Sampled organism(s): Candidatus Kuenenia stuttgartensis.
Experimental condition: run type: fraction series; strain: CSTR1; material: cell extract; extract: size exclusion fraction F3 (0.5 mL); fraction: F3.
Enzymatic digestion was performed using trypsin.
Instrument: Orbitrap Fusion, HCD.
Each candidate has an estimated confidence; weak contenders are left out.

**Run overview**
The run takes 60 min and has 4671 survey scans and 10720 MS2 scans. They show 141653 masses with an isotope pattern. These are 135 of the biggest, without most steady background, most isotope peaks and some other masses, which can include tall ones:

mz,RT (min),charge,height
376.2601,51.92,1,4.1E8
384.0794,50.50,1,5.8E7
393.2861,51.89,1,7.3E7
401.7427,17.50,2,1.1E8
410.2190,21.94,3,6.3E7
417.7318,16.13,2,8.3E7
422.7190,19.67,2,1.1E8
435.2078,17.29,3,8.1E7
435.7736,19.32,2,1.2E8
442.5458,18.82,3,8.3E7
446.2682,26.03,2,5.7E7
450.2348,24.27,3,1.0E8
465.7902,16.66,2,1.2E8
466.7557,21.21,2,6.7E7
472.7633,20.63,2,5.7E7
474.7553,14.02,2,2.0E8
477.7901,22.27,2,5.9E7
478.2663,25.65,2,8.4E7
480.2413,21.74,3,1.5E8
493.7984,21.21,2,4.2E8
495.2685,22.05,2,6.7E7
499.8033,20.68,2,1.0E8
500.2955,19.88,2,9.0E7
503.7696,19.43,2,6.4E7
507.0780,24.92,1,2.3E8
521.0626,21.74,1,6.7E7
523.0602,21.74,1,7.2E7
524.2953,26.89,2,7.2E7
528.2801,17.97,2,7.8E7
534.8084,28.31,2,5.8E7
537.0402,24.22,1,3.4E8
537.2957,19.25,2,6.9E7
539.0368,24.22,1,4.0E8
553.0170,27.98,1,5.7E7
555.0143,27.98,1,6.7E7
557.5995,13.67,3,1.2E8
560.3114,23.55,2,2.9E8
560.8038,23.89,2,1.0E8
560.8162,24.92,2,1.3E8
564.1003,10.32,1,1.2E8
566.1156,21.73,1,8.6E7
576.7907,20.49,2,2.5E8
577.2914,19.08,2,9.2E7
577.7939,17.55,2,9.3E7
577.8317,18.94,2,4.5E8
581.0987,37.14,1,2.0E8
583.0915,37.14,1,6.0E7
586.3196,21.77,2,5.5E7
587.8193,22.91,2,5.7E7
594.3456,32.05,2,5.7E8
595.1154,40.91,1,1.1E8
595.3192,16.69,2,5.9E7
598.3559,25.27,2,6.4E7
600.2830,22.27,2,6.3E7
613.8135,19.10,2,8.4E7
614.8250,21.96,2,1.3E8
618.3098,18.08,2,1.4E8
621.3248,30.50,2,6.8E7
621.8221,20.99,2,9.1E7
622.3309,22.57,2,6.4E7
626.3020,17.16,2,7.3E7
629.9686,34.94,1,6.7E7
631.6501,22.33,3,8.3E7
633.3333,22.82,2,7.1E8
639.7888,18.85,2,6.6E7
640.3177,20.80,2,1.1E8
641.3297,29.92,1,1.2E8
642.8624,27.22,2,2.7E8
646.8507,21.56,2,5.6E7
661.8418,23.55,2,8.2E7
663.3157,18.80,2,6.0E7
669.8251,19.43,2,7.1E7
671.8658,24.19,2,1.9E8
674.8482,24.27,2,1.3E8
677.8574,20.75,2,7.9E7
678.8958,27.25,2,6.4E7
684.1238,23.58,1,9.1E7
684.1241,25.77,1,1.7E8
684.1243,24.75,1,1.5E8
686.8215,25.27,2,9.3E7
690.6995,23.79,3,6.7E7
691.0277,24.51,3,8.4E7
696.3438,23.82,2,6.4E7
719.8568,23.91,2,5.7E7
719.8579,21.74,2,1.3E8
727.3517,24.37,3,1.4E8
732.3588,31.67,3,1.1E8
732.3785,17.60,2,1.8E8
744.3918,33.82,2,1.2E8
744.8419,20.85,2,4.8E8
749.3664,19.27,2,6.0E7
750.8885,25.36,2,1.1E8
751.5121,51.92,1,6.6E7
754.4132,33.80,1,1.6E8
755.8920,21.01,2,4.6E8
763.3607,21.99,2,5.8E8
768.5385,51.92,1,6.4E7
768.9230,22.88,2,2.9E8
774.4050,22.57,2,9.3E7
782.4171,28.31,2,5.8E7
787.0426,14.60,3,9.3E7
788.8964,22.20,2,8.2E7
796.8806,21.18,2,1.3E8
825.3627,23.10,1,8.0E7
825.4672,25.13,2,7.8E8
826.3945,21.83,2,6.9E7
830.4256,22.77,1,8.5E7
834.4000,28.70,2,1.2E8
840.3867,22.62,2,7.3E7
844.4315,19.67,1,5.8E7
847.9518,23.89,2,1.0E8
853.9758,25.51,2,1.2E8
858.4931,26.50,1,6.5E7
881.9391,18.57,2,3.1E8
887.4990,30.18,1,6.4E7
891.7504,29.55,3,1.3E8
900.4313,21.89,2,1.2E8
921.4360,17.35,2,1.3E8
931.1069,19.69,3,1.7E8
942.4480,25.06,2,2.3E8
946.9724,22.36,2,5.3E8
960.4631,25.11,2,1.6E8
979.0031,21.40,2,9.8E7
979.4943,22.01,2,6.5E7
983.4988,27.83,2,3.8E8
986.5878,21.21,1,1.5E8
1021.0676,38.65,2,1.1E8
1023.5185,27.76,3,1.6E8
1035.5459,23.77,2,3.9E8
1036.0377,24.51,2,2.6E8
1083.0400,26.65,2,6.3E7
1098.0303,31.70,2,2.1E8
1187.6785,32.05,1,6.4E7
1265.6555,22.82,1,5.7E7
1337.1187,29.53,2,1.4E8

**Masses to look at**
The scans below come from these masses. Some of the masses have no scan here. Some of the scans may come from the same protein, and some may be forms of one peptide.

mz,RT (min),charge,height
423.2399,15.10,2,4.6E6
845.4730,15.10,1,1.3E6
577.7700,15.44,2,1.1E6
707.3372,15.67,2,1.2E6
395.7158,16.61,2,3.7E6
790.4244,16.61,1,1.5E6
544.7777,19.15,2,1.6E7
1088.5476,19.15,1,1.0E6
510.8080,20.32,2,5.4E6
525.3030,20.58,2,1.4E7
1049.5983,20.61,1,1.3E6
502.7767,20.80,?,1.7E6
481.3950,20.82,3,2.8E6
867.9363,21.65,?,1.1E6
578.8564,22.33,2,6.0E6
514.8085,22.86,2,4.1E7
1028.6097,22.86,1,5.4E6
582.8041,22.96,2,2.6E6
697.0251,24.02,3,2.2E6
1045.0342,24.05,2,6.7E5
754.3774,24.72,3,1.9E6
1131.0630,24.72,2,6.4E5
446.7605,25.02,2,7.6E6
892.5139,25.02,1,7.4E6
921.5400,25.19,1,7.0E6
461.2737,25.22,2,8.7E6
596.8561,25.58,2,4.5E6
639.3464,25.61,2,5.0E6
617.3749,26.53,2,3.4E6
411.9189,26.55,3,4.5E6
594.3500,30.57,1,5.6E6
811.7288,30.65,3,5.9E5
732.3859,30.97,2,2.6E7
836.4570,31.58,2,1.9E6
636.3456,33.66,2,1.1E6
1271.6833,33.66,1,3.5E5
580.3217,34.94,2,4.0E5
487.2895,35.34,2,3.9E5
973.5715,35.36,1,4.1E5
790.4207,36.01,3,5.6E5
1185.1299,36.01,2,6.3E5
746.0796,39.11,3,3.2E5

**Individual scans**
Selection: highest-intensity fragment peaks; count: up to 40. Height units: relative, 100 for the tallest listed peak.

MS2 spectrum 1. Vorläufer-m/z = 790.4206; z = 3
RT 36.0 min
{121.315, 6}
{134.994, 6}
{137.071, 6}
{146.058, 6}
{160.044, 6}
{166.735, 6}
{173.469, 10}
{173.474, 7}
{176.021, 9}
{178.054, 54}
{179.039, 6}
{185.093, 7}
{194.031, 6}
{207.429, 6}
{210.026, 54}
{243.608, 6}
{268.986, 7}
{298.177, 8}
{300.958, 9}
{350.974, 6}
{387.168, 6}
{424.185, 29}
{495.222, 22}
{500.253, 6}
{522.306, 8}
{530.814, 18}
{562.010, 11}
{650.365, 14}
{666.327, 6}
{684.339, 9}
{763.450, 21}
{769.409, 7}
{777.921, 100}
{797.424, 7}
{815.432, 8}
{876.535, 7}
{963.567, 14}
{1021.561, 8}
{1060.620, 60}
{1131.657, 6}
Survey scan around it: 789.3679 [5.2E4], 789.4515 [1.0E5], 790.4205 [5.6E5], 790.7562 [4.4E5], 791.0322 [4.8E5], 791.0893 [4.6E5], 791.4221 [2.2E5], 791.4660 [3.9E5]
Proposed sequence: TTIAEWLPPNDAPSIIQYIAR
Probability correct: 90%
Labelled peaks:
b2-H2O	185.093
b3-H2O	298.177
internal AEW	387.168
internal PPND	424.185
internal PPNDA	495.222
internal IAEW	500.253
y4	522.306
y9++	530.814
y5	650.365
b6-H2O	684.339
y6	763.450
y14-NH3++	769.409
y14++	777.921
b7-H2O	797.424
b7	815.432
y7	876.535
y8	963.567
y9	1060.620
y10	1131.657

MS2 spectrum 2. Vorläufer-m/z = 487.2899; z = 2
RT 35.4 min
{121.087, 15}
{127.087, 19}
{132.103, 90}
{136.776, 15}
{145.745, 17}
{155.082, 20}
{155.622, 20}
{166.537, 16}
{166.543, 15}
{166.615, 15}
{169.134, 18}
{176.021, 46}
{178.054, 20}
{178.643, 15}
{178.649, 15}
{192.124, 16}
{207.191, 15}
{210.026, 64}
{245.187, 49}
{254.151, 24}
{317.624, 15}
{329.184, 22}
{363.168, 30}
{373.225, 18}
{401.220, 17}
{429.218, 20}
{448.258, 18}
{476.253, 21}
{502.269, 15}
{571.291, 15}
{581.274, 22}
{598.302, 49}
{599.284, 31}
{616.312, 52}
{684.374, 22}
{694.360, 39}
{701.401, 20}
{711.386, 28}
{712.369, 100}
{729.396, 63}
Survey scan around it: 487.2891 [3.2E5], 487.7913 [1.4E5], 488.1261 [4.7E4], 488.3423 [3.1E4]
Proposed sequence: GPVFTNILL
Probability correct: 99%
Labelled peaks:
a2	127.087
y1	132.103
b2	155.082
y2	245.187
b3	254.151
internal TNI	329.184
internal FTN	363.168
a4	373.225
b4	401.220
internal FTNI	476.253
b5	502.269
b6-H2O	598.302
b6-NH3	599.284
b6	616.312
a7	701.401
b7-H2O	711.386
b7-NH3	712.369
b7	729.396

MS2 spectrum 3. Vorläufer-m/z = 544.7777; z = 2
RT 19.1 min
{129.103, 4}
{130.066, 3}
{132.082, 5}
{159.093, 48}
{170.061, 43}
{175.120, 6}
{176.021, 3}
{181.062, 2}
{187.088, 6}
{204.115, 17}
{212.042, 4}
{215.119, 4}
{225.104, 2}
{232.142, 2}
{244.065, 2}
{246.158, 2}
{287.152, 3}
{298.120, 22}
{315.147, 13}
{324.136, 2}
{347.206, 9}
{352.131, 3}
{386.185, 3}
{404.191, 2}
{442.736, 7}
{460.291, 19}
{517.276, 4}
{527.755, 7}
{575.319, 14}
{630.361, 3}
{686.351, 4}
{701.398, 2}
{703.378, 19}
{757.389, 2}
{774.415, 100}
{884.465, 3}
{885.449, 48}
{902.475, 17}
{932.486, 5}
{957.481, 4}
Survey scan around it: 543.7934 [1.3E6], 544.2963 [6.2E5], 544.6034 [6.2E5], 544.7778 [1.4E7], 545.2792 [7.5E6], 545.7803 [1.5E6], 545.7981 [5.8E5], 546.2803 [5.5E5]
Proposed sequence: WQAQDITAR
Probability correct: 99%
Labelled peaks:
immonium W	159.093
y1	175.120
y2	246.158
a2	287.152
b2-NH3	298.120
b2	315.147
y3	347.206
b3	386.185
y8-H2O++	442.736
y4	460.291
y5	575.319
y6-NH3	686.351
y6	703.378
y7-NH3	757.389
y7	774.415
y8-H2O	884.465
y8-NH3	885.449
y8	902.475

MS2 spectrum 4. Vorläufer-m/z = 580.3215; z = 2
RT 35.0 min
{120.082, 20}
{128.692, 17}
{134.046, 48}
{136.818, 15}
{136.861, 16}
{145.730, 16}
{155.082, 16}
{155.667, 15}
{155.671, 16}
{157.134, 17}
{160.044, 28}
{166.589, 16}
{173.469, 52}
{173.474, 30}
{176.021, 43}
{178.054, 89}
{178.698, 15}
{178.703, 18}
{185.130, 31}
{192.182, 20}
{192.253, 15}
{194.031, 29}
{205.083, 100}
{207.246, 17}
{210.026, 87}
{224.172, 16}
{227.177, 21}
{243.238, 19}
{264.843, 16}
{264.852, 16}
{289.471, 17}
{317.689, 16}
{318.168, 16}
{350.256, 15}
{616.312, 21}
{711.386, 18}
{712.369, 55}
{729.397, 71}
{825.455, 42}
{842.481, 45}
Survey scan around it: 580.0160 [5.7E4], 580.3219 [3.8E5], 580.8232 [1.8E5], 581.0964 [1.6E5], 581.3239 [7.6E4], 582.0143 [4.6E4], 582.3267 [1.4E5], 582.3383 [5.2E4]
Relative to scan 2, this peptide measures about 186.06 Da heavier. Recurring here: scan 2's b2, b6 and b7. Moved by the same mass: scan 2's y1 to 318.168 (y3 here).
Proposed sequence: GPVFTNILLAD
Probability correct: 99%
Labelled peaks:
immonium F	120.082
y1	134.046
b2	155.082
y2	205.083
y3	318.168
b6	616.312
b7-H2O	711.386
b7-NH3	712.369
b7	729.397
b8-NH3	825.455
b8	842.481

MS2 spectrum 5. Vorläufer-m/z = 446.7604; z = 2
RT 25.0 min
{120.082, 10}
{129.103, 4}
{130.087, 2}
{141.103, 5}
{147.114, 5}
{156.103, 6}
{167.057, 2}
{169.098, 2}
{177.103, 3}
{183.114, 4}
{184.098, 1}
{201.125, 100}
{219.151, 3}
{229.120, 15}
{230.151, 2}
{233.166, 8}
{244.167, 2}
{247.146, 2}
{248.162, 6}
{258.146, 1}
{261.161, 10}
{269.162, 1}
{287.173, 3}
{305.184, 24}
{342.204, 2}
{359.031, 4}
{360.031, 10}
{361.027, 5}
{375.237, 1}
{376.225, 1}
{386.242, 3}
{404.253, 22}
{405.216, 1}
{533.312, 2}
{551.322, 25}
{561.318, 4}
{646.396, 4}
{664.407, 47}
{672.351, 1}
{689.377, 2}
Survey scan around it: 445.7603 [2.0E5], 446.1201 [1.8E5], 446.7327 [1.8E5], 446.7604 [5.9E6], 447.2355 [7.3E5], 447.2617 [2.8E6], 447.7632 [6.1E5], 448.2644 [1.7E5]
Proposed sequence: DILFVGTK
Probability correct: 99%
Labelled peaks:
immonium F	120.082
y1-H2O	129.103
y1-NH3	130.087
y1	147.114
a2	201.125
internal FV-CO	219.151
b2	229.120
y2-H2O	230.151
internal LF-CO	233.166
internal FV	247.146
y2	248.162
internal VGT	258.146
internal LF	261.161
y3-H2O	287.173
y3	305.184
b3	342.204
y4-H2O	386.242
y4	404.253
internal FVGT	405.216
y5-H2O	533.312
y5	551.322
y6-H2O	646.396
y6	664.407

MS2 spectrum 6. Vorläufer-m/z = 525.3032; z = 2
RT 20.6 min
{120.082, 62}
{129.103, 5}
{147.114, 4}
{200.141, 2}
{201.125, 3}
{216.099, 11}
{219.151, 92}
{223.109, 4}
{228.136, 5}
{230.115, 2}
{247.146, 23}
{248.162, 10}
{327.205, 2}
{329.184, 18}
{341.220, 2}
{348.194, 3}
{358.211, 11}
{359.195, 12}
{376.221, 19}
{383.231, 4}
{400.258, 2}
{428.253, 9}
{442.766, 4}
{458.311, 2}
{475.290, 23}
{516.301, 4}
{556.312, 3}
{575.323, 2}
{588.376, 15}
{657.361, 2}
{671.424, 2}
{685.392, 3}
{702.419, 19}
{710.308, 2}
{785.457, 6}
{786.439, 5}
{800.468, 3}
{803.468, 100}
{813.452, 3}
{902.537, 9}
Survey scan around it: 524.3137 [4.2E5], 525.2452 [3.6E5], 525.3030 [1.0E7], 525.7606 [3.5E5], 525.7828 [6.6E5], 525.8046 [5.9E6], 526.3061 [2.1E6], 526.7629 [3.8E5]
Proposed sequence: FVTNLVQTK
Probability correct: 99%
Labelled peaks:
immonium F	120.082
y1-H2O	129.103
y1	147.114
internal NL-CO	200.141
internal VT	201.125
internal TN	216.099
a2	219.151
internal NL	228.136
internal QT	230.115
b2	247.146
y2	248.162
internal NLV	327.205
internal TNL	329.184
internal LVQ	341.220
b3	348.194
y3-H2O	358.211
y3-NH3	359.195
y3	376.221
internal VTNL	428.253
y8-H2O++	442.766
y4	475.290
p-H2O++	516.301
b5	575.323
y5	588.376
b6-NH3	657.361
y6-NH3	685.392
y6	702.419
y7-H2O	785.457
y7-NH3	786.439
y7	803.468
y8	902.537

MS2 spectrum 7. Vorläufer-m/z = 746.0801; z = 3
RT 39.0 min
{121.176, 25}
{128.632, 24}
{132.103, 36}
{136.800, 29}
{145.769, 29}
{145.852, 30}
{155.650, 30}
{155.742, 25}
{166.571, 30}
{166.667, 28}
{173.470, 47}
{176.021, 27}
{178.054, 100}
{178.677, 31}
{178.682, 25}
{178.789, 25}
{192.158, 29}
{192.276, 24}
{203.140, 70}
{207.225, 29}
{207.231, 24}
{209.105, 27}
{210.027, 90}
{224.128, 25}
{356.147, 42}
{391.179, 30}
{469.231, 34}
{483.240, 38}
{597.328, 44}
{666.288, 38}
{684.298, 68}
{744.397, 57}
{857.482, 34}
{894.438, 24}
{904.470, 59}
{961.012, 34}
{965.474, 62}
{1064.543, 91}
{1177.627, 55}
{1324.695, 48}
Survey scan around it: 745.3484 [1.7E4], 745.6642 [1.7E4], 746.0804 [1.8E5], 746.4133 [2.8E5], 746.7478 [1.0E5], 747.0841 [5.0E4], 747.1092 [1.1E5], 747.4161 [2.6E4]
Proposed sequence: HASGTETPLAVIFKPEEILAL
Probability correct: 99%
Labelled peaks:
y1	132.103
y2	203.140
b2	209.105
internal PEE	356.147
b8++	391.179
internal PEEI	469.231
b10++	483.240
b7-H2O	666.288
b7	684.298
b9	894.438
b17++	904.470
b18++	961.012
b10	965.474
b11	1064.543
b12	1177.627
b13	1324.695

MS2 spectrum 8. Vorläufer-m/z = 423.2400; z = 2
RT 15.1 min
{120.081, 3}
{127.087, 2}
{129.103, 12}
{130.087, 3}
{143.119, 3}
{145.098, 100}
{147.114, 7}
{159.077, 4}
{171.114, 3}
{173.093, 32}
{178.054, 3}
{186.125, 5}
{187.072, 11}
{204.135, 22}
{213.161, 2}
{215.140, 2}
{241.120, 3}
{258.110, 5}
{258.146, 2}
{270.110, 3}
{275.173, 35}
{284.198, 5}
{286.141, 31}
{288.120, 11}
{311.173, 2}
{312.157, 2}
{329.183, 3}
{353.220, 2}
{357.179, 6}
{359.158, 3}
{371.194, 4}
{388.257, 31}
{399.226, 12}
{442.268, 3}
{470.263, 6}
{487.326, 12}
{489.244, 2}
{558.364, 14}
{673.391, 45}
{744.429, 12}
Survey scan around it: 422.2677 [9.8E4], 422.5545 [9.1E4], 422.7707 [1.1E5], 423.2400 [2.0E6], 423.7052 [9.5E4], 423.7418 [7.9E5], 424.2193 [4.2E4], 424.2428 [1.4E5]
Proposed sequence: TADAVLAGK
Probability correct: 99%
Labelled peaks:
y1-H2O	129.103
y1-NH3	130.087
internal AV-CO	143.119
a2	145.098
y1	147.114
internal AD-CO	159.077
internal AV	171.114
b2	173.093
y2-H2O	186.125
internal AD	187.072
y2	204.135
internal VL	213.161
internal ADA	258.110
y3-NH3	258.146
b3-H2O	270.110
y3	275.173
internal AVL	284.198
internal DAV	286.141
b3	288.120
internal ADAV	357.179
b4	359.158
y4	388.257
internal DAVL	399.226
y5	487.326
y6	558.364
y7	673.391
y8	744.429

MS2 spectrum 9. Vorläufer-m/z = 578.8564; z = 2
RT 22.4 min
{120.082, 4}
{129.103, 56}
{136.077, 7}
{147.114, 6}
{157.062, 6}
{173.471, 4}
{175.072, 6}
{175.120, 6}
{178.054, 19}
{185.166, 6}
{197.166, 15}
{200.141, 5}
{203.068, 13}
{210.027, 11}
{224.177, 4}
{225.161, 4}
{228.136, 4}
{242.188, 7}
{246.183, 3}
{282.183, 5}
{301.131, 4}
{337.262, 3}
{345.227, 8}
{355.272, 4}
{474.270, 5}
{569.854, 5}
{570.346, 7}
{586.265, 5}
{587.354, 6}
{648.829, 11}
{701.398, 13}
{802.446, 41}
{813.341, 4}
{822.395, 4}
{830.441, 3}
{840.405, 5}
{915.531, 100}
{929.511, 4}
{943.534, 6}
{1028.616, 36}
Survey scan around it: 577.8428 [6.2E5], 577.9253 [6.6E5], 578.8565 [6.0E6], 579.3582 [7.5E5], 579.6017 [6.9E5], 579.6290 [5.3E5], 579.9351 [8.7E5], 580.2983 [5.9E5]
Proposed sequence: KILTNLEGIR
Probability correct: 99%
Labelled peaks:
y1	175.120
internal NL-CO	200.141
b2-H2O	224.177
b2-NH3	225.161
internal NL	228.136
b2	242.188
b3-H2O	337.262
y3	345.227
b3	355.272
y4	474.270
p-H2O++	569.854
p-NH3++	570.346
y5	587.354
y6	701.398
y7	802.446
y8	915.531
y9	1028.616

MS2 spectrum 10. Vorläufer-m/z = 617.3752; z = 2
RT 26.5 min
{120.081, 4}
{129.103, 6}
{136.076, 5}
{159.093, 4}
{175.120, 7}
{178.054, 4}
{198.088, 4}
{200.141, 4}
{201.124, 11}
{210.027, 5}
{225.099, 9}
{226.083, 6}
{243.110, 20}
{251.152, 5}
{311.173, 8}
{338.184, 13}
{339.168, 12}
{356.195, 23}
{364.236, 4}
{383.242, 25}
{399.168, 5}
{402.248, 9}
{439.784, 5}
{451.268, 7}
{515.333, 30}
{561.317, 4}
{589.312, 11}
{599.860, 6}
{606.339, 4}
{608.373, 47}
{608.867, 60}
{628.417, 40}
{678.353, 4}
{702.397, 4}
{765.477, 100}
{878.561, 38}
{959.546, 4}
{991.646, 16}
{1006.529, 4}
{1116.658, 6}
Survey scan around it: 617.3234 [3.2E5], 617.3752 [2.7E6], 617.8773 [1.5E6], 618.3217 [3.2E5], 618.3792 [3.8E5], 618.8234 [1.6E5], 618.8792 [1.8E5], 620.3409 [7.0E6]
Proposed sequence: QNLIHIINLR
Probability correct: 99%
Labelled peaks:
y1	175.120
b2-H2O	225.099
b2-NH3	226.083
b2	243.110
internal IH	251.152
b3-H2O	338.184
b3-NH3	339.168
b3	356.195
internal LIH	364.236
y6++	383.242
y3	402.248
y7++	439.784
b4-H2O	451.268
y4	515.333
b5-NH3	589.312
b5	606.339
p-H2O++	608.373
p-NH3++	608.867
y5	628.417
b6-NH3	702.397
y6	765.477
y7	878.561
y8	991.646

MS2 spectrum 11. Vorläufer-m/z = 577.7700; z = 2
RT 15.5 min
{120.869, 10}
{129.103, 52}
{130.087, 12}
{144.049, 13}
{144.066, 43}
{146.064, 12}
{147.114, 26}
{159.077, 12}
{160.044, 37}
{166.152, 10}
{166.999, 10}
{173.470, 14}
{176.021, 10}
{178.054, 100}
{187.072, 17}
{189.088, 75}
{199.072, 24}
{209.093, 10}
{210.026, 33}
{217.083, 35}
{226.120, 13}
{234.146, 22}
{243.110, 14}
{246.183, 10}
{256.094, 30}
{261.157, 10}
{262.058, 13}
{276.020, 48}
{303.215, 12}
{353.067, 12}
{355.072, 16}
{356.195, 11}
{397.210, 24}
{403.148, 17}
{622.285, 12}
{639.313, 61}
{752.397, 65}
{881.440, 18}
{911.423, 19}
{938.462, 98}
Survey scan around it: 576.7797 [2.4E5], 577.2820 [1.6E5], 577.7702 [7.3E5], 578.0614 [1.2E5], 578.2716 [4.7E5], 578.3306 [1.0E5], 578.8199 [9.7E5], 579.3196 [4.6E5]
Proposed sequence: DTGEINQYSK
Probability correct: 99%
Labelled peaks:
y1-H2O	129.103
y1-NH3	130.087
y1	147.114
internal TG	159.077
internal GE	187.072
a2	189.088
b2-H2O	199.072
b2	217.083
y2	234.146
internal NQ	243.110
b3-H2O	256.094
internal INQ	356.195
y3	397.210
b4	403.148
y5-NH3	622.285
y5	639.313
y6	752.397
y7	881.440
y8	938.462

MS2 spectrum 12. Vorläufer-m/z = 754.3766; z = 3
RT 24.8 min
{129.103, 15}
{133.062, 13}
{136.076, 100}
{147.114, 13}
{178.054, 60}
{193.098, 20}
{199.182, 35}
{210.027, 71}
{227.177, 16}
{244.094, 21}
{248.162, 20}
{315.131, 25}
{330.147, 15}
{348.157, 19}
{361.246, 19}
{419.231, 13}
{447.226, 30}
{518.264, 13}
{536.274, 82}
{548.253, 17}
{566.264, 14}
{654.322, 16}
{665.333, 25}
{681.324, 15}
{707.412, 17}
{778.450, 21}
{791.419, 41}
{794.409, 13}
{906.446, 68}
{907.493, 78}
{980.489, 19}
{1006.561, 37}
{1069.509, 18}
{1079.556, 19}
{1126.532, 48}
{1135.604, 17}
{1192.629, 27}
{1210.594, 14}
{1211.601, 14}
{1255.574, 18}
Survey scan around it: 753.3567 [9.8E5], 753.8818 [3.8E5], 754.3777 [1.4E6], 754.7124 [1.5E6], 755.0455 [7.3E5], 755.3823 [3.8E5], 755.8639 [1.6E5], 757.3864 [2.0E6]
Proposed sequence: IILTHEAEVEGYDSDDIITK
Probability correct: 99%
Labelled peaks:
y1-H2O	129.103
immonium Y	136.076
y1	147.114
a2	199.182
b2	227.177
y2	248.162
y3	361.246
b6	707.412
b7	778.450
y7	791.419
y8	906.446
b8	907.493
b9	1006.561
y9	1069.509
y10	1126.532
b10	1135.604
b11	1192.629
y11	1255.574

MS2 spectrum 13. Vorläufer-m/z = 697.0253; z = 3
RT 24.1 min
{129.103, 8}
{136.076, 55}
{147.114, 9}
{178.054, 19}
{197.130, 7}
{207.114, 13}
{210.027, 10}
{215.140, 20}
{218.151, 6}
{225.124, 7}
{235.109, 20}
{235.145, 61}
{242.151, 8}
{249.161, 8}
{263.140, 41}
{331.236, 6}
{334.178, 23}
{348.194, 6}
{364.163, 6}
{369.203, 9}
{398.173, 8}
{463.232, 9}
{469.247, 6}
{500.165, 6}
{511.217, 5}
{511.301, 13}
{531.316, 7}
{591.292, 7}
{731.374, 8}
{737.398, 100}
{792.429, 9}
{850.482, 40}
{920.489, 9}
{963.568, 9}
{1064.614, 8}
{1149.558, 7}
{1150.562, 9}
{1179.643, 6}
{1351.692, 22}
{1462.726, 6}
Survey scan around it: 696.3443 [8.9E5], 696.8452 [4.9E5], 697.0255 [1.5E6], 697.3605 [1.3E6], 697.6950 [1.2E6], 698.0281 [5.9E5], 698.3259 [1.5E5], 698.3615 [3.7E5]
Proposed sequence: VYAYIQGDDTILPEHVQK
Probability correct: 99%
Labelled peaks:
y1-H2O	129.103
immonium Y	136.076
y1	147.114
internal TI-H2O	197.130
internal YA-CO	207.114
internal TI	215.140
internal YA	235.109
a2	235.145
internal IQ	242.151
b2	263.140
b3	334.178
internal AYI	348.194
internal PEH	364.163
y6++	369.203
internal YAY	398.173
internal PEHV	463.232
y4	511.301
internal PEHVQ	591.292
y13-H2O++	731.374
y6	737.398
y7	850.482
y8	963.568
y9	1064.614
y10	1179.643
y12	1351.692
y13-NH3	1462.726
Looks chimeric with: ELDNGANFAELAK (2+, m/z 696.34): y2 218.151, y3 331.236, y5 531.316, y7 792.429, y9 920.489, y11 1149.558

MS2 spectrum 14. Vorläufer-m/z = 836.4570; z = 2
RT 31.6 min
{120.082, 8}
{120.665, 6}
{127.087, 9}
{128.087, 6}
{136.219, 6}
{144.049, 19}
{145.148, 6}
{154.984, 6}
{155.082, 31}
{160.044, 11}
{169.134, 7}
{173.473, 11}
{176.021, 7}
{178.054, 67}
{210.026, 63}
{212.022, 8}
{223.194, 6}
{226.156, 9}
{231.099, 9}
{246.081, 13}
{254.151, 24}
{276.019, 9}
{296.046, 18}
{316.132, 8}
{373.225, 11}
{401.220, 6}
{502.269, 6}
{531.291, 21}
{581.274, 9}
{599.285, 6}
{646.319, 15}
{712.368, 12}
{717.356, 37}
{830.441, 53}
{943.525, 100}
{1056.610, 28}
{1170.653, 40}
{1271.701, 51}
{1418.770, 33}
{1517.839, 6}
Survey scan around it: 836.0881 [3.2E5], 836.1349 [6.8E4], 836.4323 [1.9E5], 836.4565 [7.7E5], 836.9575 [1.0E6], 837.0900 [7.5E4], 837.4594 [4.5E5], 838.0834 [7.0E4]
Compared with scan 4, the neutral mass is about 512.27 Da heavier. Recurring here: scan 4's b2. Moved by the same mass: that scan's y1 to 646.319 (y5 here), y2 to 717.356 (y6 here), y3 to 830.441 (y7 here).
Proposed sequence: GPVFTNILLADEINR
Probability correct: 99%
Labelled peaks:
immonium F	120.082
a2	127.087
b2	155.082
a3	226.156
b3	254.151
a4	373.225
b4	401.220
b5	502.269
y4	531.291
b6-NH3	599.285
y5	646.319
b7-NH3	712.368
y6	717.356
y7	830.441
y8	943.525
y9	1056.610
y10	1170.653
y11	1271.701
y12	1418.770
y13	1517.839

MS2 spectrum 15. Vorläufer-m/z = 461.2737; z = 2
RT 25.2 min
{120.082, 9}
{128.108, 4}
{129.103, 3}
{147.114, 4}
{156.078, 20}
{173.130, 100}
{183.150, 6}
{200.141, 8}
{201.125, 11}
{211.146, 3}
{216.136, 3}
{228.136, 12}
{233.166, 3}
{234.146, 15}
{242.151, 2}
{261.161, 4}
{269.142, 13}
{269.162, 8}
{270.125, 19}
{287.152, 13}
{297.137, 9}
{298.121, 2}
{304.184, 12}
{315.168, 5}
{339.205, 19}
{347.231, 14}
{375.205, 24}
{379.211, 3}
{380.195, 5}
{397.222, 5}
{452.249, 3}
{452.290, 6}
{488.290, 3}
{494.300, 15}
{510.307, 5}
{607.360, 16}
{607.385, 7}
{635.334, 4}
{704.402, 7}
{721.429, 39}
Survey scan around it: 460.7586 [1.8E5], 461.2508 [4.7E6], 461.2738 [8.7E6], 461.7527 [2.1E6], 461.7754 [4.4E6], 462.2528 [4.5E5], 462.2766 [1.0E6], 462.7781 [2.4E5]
Proposed sequence: SINLFLSK
Probability correct: 99%
Labelled peaks:
immonium F	120.082
y1-H2O	129.103
y1	147.114
a2	173.130
internal IN-CO	200.141
b2	201.125
y2-H2O	216.136
internal IN	228.136
internal LF-CO	233.166
y2	234.146
internal LF	261.161
b3	315.168
y3	347.231
internal NLF	375.205
internal INLF	488.290
y4	494.300
y5	607.385
y6-NH3	704.402
y6	721.429

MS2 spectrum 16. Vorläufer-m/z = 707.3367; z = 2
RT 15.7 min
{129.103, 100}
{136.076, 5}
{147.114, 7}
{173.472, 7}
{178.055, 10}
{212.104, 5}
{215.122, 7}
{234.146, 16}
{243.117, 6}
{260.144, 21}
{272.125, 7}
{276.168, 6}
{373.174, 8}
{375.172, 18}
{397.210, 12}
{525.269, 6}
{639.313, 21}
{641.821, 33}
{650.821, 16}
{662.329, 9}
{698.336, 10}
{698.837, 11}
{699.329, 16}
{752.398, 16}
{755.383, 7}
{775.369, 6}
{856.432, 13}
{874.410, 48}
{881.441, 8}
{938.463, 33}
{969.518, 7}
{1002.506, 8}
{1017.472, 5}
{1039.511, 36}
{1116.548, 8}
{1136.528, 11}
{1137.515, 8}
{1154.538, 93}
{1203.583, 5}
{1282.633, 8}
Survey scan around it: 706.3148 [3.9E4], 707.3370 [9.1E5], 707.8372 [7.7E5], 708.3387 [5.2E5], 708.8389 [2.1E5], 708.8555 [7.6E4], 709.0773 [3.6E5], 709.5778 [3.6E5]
Relative to scan 11, this peptide measures about 259.13 Da heavier. The peaks in common include that scan's y1, y2, y3, y5, y6, y7 and y8.
Proposed sequence: MKDTGEINQYSK
Probability correct: 99%
Labelled peaks:
y1-H2O	129.103
immonium Y	136.076
y1	147.114
y2	234.146
b2-NH3	243.117
b2	260.144
b3	375.172
y3	397.210
y4	525.269
y5	639.313
y11++	641.821
p-H2O++	698.336
p-H2O++ isotope	698.837
y6	752.398
b7	775.369
y7	881.441
y8	938.463
b9	1017.472
y9	1039.511
y10-H2O	1136.528
y10-NH3	1137.515
y10	1154.538
y11	1282.633

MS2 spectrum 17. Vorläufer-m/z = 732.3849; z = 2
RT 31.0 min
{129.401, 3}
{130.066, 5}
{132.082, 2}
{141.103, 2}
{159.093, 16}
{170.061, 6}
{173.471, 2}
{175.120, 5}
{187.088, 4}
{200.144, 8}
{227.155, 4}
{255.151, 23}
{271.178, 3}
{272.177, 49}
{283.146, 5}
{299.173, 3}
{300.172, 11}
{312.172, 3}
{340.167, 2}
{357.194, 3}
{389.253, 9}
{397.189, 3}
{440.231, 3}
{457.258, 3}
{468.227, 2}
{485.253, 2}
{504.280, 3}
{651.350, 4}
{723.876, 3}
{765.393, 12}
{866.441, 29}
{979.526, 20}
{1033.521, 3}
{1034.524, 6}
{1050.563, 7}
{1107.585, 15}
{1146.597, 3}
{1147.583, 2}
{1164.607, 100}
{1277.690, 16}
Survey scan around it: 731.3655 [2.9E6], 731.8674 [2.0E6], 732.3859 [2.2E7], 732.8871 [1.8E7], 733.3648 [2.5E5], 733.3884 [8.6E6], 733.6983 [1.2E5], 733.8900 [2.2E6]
Proposed sequence: WLGGALTNFDTIR
Probability correct: 99%
Labelled peaks:
immonium W	159.093
y1	175.120
y2-NH3	271.178
a2	272.177
internal LGGA	299.173
b2	300.172
b3	357.194
y3	389.253
a5	457.258
b5	485.253
y4	504.280
y5	651.350
p-NH3++	723.876
y6	765.393
y7	866.441
y8	979.526
y9	1050.563
y10	1107.585
y11-H2O	1146.597
y11-NH3	1147.583
y11	1164.607
y12	1277.690

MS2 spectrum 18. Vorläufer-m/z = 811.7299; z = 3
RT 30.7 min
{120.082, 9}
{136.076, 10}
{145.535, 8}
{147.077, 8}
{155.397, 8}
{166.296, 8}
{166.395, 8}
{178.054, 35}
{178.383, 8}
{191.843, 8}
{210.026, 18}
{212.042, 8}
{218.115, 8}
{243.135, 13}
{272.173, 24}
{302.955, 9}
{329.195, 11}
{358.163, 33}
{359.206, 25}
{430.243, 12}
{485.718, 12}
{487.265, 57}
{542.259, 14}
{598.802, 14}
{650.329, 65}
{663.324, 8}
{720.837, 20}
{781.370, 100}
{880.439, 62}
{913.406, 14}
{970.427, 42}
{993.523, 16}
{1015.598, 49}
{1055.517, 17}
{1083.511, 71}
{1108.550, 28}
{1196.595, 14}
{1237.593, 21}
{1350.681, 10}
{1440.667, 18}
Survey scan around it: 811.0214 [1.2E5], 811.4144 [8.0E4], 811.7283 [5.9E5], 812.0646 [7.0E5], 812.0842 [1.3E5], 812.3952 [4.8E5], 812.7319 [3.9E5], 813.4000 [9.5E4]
Proposed sequence: ATRPEENDGILEDLVMYGASPR
Probability correct: 99%
Labelled peaks:
immonium Y	136.076
internal LE	243.135
y2	272.173
b3	329.195
internal LED	358.163
y3	359.206
y4	430.243
b9++	485.718
y5	487.265
b10++	542.259
b11++	598.802
y6	650.329
b12++	663.324
b13++	720.837
y7	781.370
y8	880.439
b8	913.406
b9	970.427
y9	993.523
a10	1055.517
b10	1083.511
y10	1108.550
b11	1196.595
y11	1237.593
y12	1350.681
b13	1440.667

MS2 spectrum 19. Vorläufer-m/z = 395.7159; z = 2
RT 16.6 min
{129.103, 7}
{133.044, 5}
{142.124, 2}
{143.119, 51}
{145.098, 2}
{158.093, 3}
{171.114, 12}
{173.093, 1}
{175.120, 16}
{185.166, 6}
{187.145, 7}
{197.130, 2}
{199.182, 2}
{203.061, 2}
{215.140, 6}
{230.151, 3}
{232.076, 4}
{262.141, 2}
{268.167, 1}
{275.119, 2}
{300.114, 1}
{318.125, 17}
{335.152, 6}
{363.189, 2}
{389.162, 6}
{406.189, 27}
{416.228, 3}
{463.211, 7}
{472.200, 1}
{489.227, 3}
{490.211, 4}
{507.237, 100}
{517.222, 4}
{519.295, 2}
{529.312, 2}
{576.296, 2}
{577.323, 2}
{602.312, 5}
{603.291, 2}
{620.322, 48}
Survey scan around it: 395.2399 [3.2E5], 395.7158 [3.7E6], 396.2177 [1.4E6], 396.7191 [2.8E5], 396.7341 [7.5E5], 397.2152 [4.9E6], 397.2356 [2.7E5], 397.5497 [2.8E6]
Proposed sequence: GLITAC[Carbamidomethyl]R
Probability correct: 99%
Labelled peaks:
immonium C(cam)	133.044
a2	143.119
internal TA-CO	145.098
y1-NH3	158.093
b2	171.114
internal TA	173.093
y1	175.120
internal IT-CO	187.145
internal IT-H2O	197.130
internal IT	215.140
internal AC[Carbamidomethyl]	232.076
y2-NH3	318.125
y2	335.152
y3-NH3	389.162
y3	406.189
y4-H2O	489.227
y4-NH3	490.211
y4	507.237
y5-H2O	602.312
y5-NH3	603.291
y5	620.322

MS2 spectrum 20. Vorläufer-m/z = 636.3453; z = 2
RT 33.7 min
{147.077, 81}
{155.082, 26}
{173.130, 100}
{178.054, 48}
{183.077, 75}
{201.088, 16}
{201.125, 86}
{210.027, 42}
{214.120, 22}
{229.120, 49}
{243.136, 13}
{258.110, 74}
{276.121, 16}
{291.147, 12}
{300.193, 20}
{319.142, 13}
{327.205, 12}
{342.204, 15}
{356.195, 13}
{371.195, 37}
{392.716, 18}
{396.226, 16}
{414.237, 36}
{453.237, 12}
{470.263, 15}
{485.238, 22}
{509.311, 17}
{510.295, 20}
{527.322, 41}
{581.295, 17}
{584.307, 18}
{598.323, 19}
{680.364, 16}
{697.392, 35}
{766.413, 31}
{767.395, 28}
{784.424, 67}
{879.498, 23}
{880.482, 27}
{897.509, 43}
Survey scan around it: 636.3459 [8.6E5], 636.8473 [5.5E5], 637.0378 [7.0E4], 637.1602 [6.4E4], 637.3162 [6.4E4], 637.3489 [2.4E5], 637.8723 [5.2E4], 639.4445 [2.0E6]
Proposed sequence: SIVNIQELVEAG
Probability correct: 99%
Labelled peaks:
y2	147.077
a2	173.130
internal EA-H2O	183.077
internal EA	201.088
b2	201.125
internal VN	214.120
internal VE	229.120
internal EL	243.136
y3-H2O	258.110
y3	276.121
b3	300.193
internal IVN	327.205
internal ELV	342.204
internal NIQ	356.195
internal IQE	371.195
b4-H2O	396.226
b4	414.237
y5-H2O	470.263
internal NIQE	485.238
b5-H2O	509.311
b5-NH3	510.295
b5	527.322
b7-H2O	766.413
b7-NH3	767.395
b7	784.424
b8-H2O	879.498
b8-NH3	880.482
b8	897.509

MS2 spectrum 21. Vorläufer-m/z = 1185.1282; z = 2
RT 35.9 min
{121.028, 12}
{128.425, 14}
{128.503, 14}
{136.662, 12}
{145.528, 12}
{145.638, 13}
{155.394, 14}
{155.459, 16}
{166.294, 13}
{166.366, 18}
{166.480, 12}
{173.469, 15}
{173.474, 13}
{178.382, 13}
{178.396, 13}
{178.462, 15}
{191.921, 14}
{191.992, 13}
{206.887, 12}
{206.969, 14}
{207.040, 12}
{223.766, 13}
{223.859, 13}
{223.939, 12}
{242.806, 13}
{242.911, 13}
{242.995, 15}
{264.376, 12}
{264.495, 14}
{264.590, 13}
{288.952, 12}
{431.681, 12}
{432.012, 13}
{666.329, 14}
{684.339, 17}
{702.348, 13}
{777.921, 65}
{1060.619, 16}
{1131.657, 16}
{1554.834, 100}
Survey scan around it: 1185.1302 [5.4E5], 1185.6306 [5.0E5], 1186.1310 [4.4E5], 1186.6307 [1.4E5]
The same neutral mass as scan 1, in a different charge state and at about the same time. Recurring here: scan 1's y9, y10 and y14++.
Proposed sequence: TTIAEWLPPNDAPSIIQYIAR
Probability correct: 60%
Labelled peaks:
b6-H2O	684.339
b6	702.348
y14++	777.921
y9	1060.619
y10	1131.657
y14	1554.834

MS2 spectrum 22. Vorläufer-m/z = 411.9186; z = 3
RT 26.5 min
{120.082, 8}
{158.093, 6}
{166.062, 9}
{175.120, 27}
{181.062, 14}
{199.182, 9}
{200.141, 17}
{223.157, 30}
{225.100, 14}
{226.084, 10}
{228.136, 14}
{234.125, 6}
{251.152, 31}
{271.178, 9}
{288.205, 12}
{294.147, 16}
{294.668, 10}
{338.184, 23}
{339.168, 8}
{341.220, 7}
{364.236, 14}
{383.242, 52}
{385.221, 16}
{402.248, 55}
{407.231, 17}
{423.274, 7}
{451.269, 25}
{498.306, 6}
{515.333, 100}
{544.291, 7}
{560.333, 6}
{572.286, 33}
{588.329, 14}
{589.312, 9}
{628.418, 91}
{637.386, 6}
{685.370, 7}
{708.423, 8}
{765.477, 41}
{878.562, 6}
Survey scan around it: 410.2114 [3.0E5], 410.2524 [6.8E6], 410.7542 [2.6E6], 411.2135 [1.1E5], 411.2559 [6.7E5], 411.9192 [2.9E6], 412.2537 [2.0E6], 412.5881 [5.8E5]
The same neutral mass as scan 10, at another charge and at about the same time. The peaks in common include scan 10's y1, y3, y4, y5, y6, y6++ and y7.
Proposed sequence: QNLIHIINLR
Probability correct: 99%
Labelled peaks:
y1-NH3	158.093
y1	175.120
internal NL-CO	200.141
internal IH-CO	223.157
b2-H2O	225.100
b2-NH3	226.084
internal NL	228.136
internal IH	251.152
y2-NH3	271.178
y2	288.205
b5-H2O++	294.668
b3-H2O	338.184
b3-NH3	339.168
internal NLI	341.220
internal LIH	364.236
y6++	383.242
y3-NH3	385.221
y3	402.248
b4-H2O	451.269
y4-NH3	498.306
y4	515.333
b5-H2O	588.329
b5-NH3	589.312
y5	628.418
y6	765.477
y7	878.562

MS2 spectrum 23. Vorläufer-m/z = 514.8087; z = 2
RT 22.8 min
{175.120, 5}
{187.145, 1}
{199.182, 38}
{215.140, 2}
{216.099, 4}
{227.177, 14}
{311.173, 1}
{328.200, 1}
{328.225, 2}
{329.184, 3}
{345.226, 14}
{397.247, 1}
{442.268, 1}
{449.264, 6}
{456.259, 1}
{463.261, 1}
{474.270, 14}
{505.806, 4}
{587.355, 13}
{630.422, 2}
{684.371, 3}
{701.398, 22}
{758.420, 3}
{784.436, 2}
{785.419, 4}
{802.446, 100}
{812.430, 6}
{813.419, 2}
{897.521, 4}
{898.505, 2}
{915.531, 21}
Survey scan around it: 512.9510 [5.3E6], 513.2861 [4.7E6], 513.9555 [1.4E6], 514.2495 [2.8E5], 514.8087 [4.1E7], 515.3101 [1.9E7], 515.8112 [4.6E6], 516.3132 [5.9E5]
Relative to scan 9, the neutral mass is about 128.10 Da lighter. Recurring here: scan 9's y1, y3, y4, y5, y6, y7 and y8. Shifted by that mass: scan 9's b3 to 227.177 (b2 here).
Proposed sequence: ILTNLEGIR
Probability correct: 99%
Labelled peaks:
y1	175.120
internal LT-CO	187.145
a2	199.182
internal LT	215.140
internal TN	216.099
b2	227.177
internal LTN-H2O	311.173
y3-NH3	328.200
b3	328.225
internal LTN	329.184
y3	345.226
b4	442.268
y8-H2O++	449.264
y4-H2O	456.259
y4	474.270
p-H2O++	505.806
y5	587.355
y6-NH3	684.371
y6	701.398
y7-H2O	784.436
y7-NH3	785.419
y7	802.446
y8-H2O	897.521
y8-NH3	898.505
y8	915.531

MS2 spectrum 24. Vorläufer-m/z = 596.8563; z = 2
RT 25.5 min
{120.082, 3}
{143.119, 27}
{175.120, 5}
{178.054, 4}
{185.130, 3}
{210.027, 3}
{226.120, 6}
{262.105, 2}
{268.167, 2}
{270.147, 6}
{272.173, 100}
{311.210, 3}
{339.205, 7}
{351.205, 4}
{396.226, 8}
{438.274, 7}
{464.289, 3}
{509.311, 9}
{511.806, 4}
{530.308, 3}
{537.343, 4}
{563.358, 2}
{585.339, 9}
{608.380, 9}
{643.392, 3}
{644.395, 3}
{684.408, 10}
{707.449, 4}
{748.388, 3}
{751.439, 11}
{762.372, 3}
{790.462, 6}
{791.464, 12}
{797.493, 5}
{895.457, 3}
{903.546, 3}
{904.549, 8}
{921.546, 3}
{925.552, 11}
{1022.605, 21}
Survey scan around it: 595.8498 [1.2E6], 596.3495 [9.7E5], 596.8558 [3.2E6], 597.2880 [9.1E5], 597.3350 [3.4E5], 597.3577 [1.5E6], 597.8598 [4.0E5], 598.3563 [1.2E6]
Proposed sequence: [Carbamidomethyl]-LPGALVVVDPR
Probability correct: 90%
Labelled peaks:
a1	143.119
y1	175.120
internal AL	185.130
internal PGA	226.120
b2	268.167
y2	272.173
internal PGAL	339.205
b4	396.226
internal PGALV	438.274
b5	509.311
y10++	511.806
internal PGALVV	537.343
y5	585.339
b6	608.380
y6	684.408
b7	707.449
y7	797.493
b9	921.546
y9	925.552
y10	1022.605

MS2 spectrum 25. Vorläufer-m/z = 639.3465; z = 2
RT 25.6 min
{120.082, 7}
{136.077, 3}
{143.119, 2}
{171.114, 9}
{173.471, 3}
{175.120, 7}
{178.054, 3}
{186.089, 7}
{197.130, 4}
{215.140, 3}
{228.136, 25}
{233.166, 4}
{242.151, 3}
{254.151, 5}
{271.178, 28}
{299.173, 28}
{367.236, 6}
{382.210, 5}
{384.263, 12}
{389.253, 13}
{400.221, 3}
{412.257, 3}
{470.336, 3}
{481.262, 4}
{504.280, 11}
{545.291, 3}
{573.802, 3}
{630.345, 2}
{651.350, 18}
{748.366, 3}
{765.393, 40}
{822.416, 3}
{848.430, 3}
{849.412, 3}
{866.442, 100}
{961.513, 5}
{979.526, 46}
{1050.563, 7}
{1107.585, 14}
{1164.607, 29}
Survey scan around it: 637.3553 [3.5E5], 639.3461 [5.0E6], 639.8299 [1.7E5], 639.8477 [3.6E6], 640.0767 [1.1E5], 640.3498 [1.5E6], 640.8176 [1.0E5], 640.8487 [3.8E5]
Compared with scan 17, this peptide measures about 186.08 Da lighter. Recurring here: scan 17's y4, y5, y6, y7, y8, y9, y10 and y11. Shifted by that mass: scan 17's b3 to 171.114 (b2 here), b5 to 299.173 (b4 here).
Proposed sequence: LGGALTNFDTIR
Probability correct: 99%
Labelled peaks:
immonium F	120.082
a2	143.119
b2	171.114
y1	175.120
internal GGA	186.089
internal LT-H2O	197.130
internal LT	215.140
b3	228.136
internal GAL	242.151
y2-NH3	271.178
b4	299.173
a5	384.263
y3	389.253
internal ALTN	400.221
b5	412.257
y8-H2O++	481.262
y4	504.280
y10-H2O++	545.291
y11-H2O++	573.802
p-H2O++	630.345
y5	651.350
y6-NH3	748.366
y6	765.393
y7-H2O	848.430
y7-NH3	849.412
y7	866.442
y8-H2O	961.513
y8	979.526
y9	1050.563
y10	1107.585
y11	1164.607

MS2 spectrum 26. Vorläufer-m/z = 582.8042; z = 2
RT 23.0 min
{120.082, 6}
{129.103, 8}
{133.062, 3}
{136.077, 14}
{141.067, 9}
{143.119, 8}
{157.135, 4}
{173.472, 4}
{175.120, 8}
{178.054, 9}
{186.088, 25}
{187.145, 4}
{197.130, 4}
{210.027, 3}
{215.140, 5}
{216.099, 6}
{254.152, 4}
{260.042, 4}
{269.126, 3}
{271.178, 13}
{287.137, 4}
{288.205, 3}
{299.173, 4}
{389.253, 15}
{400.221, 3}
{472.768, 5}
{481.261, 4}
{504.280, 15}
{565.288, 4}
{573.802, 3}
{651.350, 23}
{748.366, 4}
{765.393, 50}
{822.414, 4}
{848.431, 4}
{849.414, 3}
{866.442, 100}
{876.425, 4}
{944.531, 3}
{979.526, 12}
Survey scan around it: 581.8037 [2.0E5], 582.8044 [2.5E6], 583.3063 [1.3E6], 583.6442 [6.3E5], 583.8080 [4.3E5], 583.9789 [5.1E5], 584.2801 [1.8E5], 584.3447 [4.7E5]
Compared with scan 25, the neutral mass is about 113.08 Da lighter. Shared peaks include that scan's y1, y3, y4, y5, y6, y7 and y8. Moved by the same mass: that scan's b4 to 186.088 (b3 here), b5 to 299.173 (b4 here).
Proposed sequence: GGALTNFDTIR
Probability correct: 99%
Labelled peaks:
immonium F	120.082
y1	175.120
b3	186.088
internal LT-CO	187.145
internal LT-H2O	197.130
internal LT	215.140
internal TN	216.099
y2-NH3	271.178
y2	288.205
b4	299.173
y3	389.253
b5	400.221
y8-H2O++	481.261
y4	504.280
p-H2O++	573.802
y5	651.350
y6-NH3	748.366
y6	765.393
y7-H2O	848.431
y7-NH3	849.414
y7	866.442
y8	979.526

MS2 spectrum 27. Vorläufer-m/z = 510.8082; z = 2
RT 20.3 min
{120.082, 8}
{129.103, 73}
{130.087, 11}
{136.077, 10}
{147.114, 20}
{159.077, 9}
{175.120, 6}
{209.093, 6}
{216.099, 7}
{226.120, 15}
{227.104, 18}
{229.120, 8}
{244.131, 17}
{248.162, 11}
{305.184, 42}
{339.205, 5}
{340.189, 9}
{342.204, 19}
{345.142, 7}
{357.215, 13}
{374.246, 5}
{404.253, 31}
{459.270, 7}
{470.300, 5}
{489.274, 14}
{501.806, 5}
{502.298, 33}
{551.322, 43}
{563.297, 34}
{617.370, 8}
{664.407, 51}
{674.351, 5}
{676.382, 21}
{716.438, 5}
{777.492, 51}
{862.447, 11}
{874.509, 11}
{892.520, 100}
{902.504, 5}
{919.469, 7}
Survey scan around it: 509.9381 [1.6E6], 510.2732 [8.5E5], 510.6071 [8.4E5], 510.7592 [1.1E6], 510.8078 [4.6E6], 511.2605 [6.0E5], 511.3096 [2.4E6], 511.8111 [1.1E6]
Compared with scan 5, this peptide measures about 128.10 Da heavier. The peaks in common include that scan's y1, y2, y3, y4, y5 and y6. Moved by the same mass: that scan's b2 to 357.215 (b3 here), b3 to 470.300 (b4 here).
Proposed sequence: KDILFVGTK
Probability correct: 99%
Labelled peaks:
immonium F	120.082
y1-H2O	129.103
y1-NH3	130.087
y1	147.114
b2-H2O	226.120
b2-NH3	227.104
internal DI	229.120
b2	244.131
y2	248.162
y3	305.184
b3-H2O	339.205
b3-NH3	340.189
internal DIL	342.204
b3	357.215
internal ILF	374.246
y4	404.253
b4	470.300
internal DILF	489.274
p-H2O++	501.806
p-NH3++	502.298
y5	551.322
b5	617.370
y6	664.407
b6	716.438
y7	777.492
b8	874.509
y8	892.520
Looks chimeric with: TGGELGSFPR (2+, m/z 510.76): b2 159.077, y1 175.120, b3 216.099, b4 345.142, y5 563.297, y6 676.382, y8 862.447, y9 919.469

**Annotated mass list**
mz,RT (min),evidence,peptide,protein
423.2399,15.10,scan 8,TADAVLAGK,rpsB
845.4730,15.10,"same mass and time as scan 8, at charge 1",TADAVLAGK,rpsB
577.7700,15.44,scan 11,DTGEINQYSK,rpsB
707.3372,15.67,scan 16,MKDTGEINQYSK,rpsB
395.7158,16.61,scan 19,GLITAC[Carbamidomethyl]R,rpsB
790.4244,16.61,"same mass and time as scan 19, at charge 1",GLITAC[Carbamidomethyl]R,rpsB
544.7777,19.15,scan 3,WQAQDITAR,rpsB
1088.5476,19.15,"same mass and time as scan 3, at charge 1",WQAQDITAR,rpsB
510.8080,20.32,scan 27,KDILFVGTK,rpsB
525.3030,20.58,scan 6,FVTNLVQTK,rpsB
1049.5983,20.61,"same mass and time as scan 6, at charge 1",FVTNLVQTK,rpsB
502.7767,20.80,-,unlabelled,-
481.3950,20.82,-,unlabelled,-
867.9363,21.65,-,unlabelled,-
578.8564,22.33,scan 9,KILTNLEGIR,rpsB
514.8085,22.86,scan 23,ILTNLEGIR,rpsB
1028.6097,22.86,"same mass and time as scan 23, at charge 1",ILTNLEGIR,rpsB
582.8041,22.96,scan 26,GGALTNFDTIR,rpsB
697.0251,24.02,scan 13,VYAYIQGDDTILPEHVQK,moxR
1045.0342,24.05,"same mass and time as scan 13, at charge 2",VYAYIQGDDTILPEHVQK,moxR
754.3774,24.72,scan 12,IILTHEAEVEGYDSDDIITK,moxR
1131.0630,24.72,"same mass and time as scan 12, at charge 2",IILTHEAEVEGYDSDDIITK,moxR
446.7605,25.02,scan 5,DILFVGTK,rpsB
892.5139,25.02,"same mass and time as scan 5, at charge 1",DILFVGTK,rpsB
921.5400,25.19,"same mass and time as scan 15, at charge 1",SINLFLSK,rpsB
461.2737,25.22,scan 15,SINLFLSK,rpsB
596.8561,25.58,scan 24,[Carbamidomethyl]-LPGALVVVDPR,rpsB
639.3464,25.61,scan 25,LGGALTNFDTIR,rpsB
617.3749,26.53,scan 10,QNLIHIINLR,rpsB
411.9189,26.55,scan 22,QNLIHIINLR,rpsB
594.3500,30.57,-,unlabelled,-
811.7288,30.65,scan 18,ATRPEENDGILEDLVMYGASPR,moxR
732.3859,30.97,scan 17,WLGGALTNFDTIR,rpsB
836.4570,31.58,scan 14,GPVFTNILLADEINR,moxR
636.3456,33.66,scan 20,SIVNIQELVEAG,rpsB
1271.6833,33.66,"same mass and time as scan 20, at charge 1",SIVNIQELVEAG,rpsB
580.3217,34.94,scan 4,GPVFTNILLAD,moxR
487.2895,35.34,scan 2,GPVFTNILL,moxR
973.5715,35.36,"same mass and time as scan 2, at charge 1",GPVFTNILL,moxR
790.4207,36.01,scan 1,TTIAEWLPPNDAPSIIQYIAR,moxR
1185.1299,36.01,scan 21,TTIAEWLPPNDAPSIIQYIAR (uncertain),"moxR, if the peptide is right"
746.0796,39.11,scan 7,HASGTETPLAVIFKPEEILAL,moxR

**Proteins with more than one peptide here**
- Scans 1, 2, 4, 7, 12, 13, 14 and 18: 8 peptides of AAA+ ATPase domain-containing protein (moxR, Q1Q3W6, Kuenenia stuttgartiensis). These scans cover residues 106-120, 197-217, 219-239, 243-264, 275-292 and 302-321 of its 330 residues. Scan 21 may belong here too.
- Scans 3, 5, 6, 8, 9, 10, 11, 15, 16, 17, 19, 20, 22, 23, 24, 25, 26 and 27: 17 peptides of Small ribosomal subunit protein uS2 (rpsB, Q1Q2J5, Kuenenia stuttgartiensis). These scans cover residues 2-13, 35-44, 49-82, 96-108, 120-131, 143-152, 157-167 and 209-225 of its 234 residues.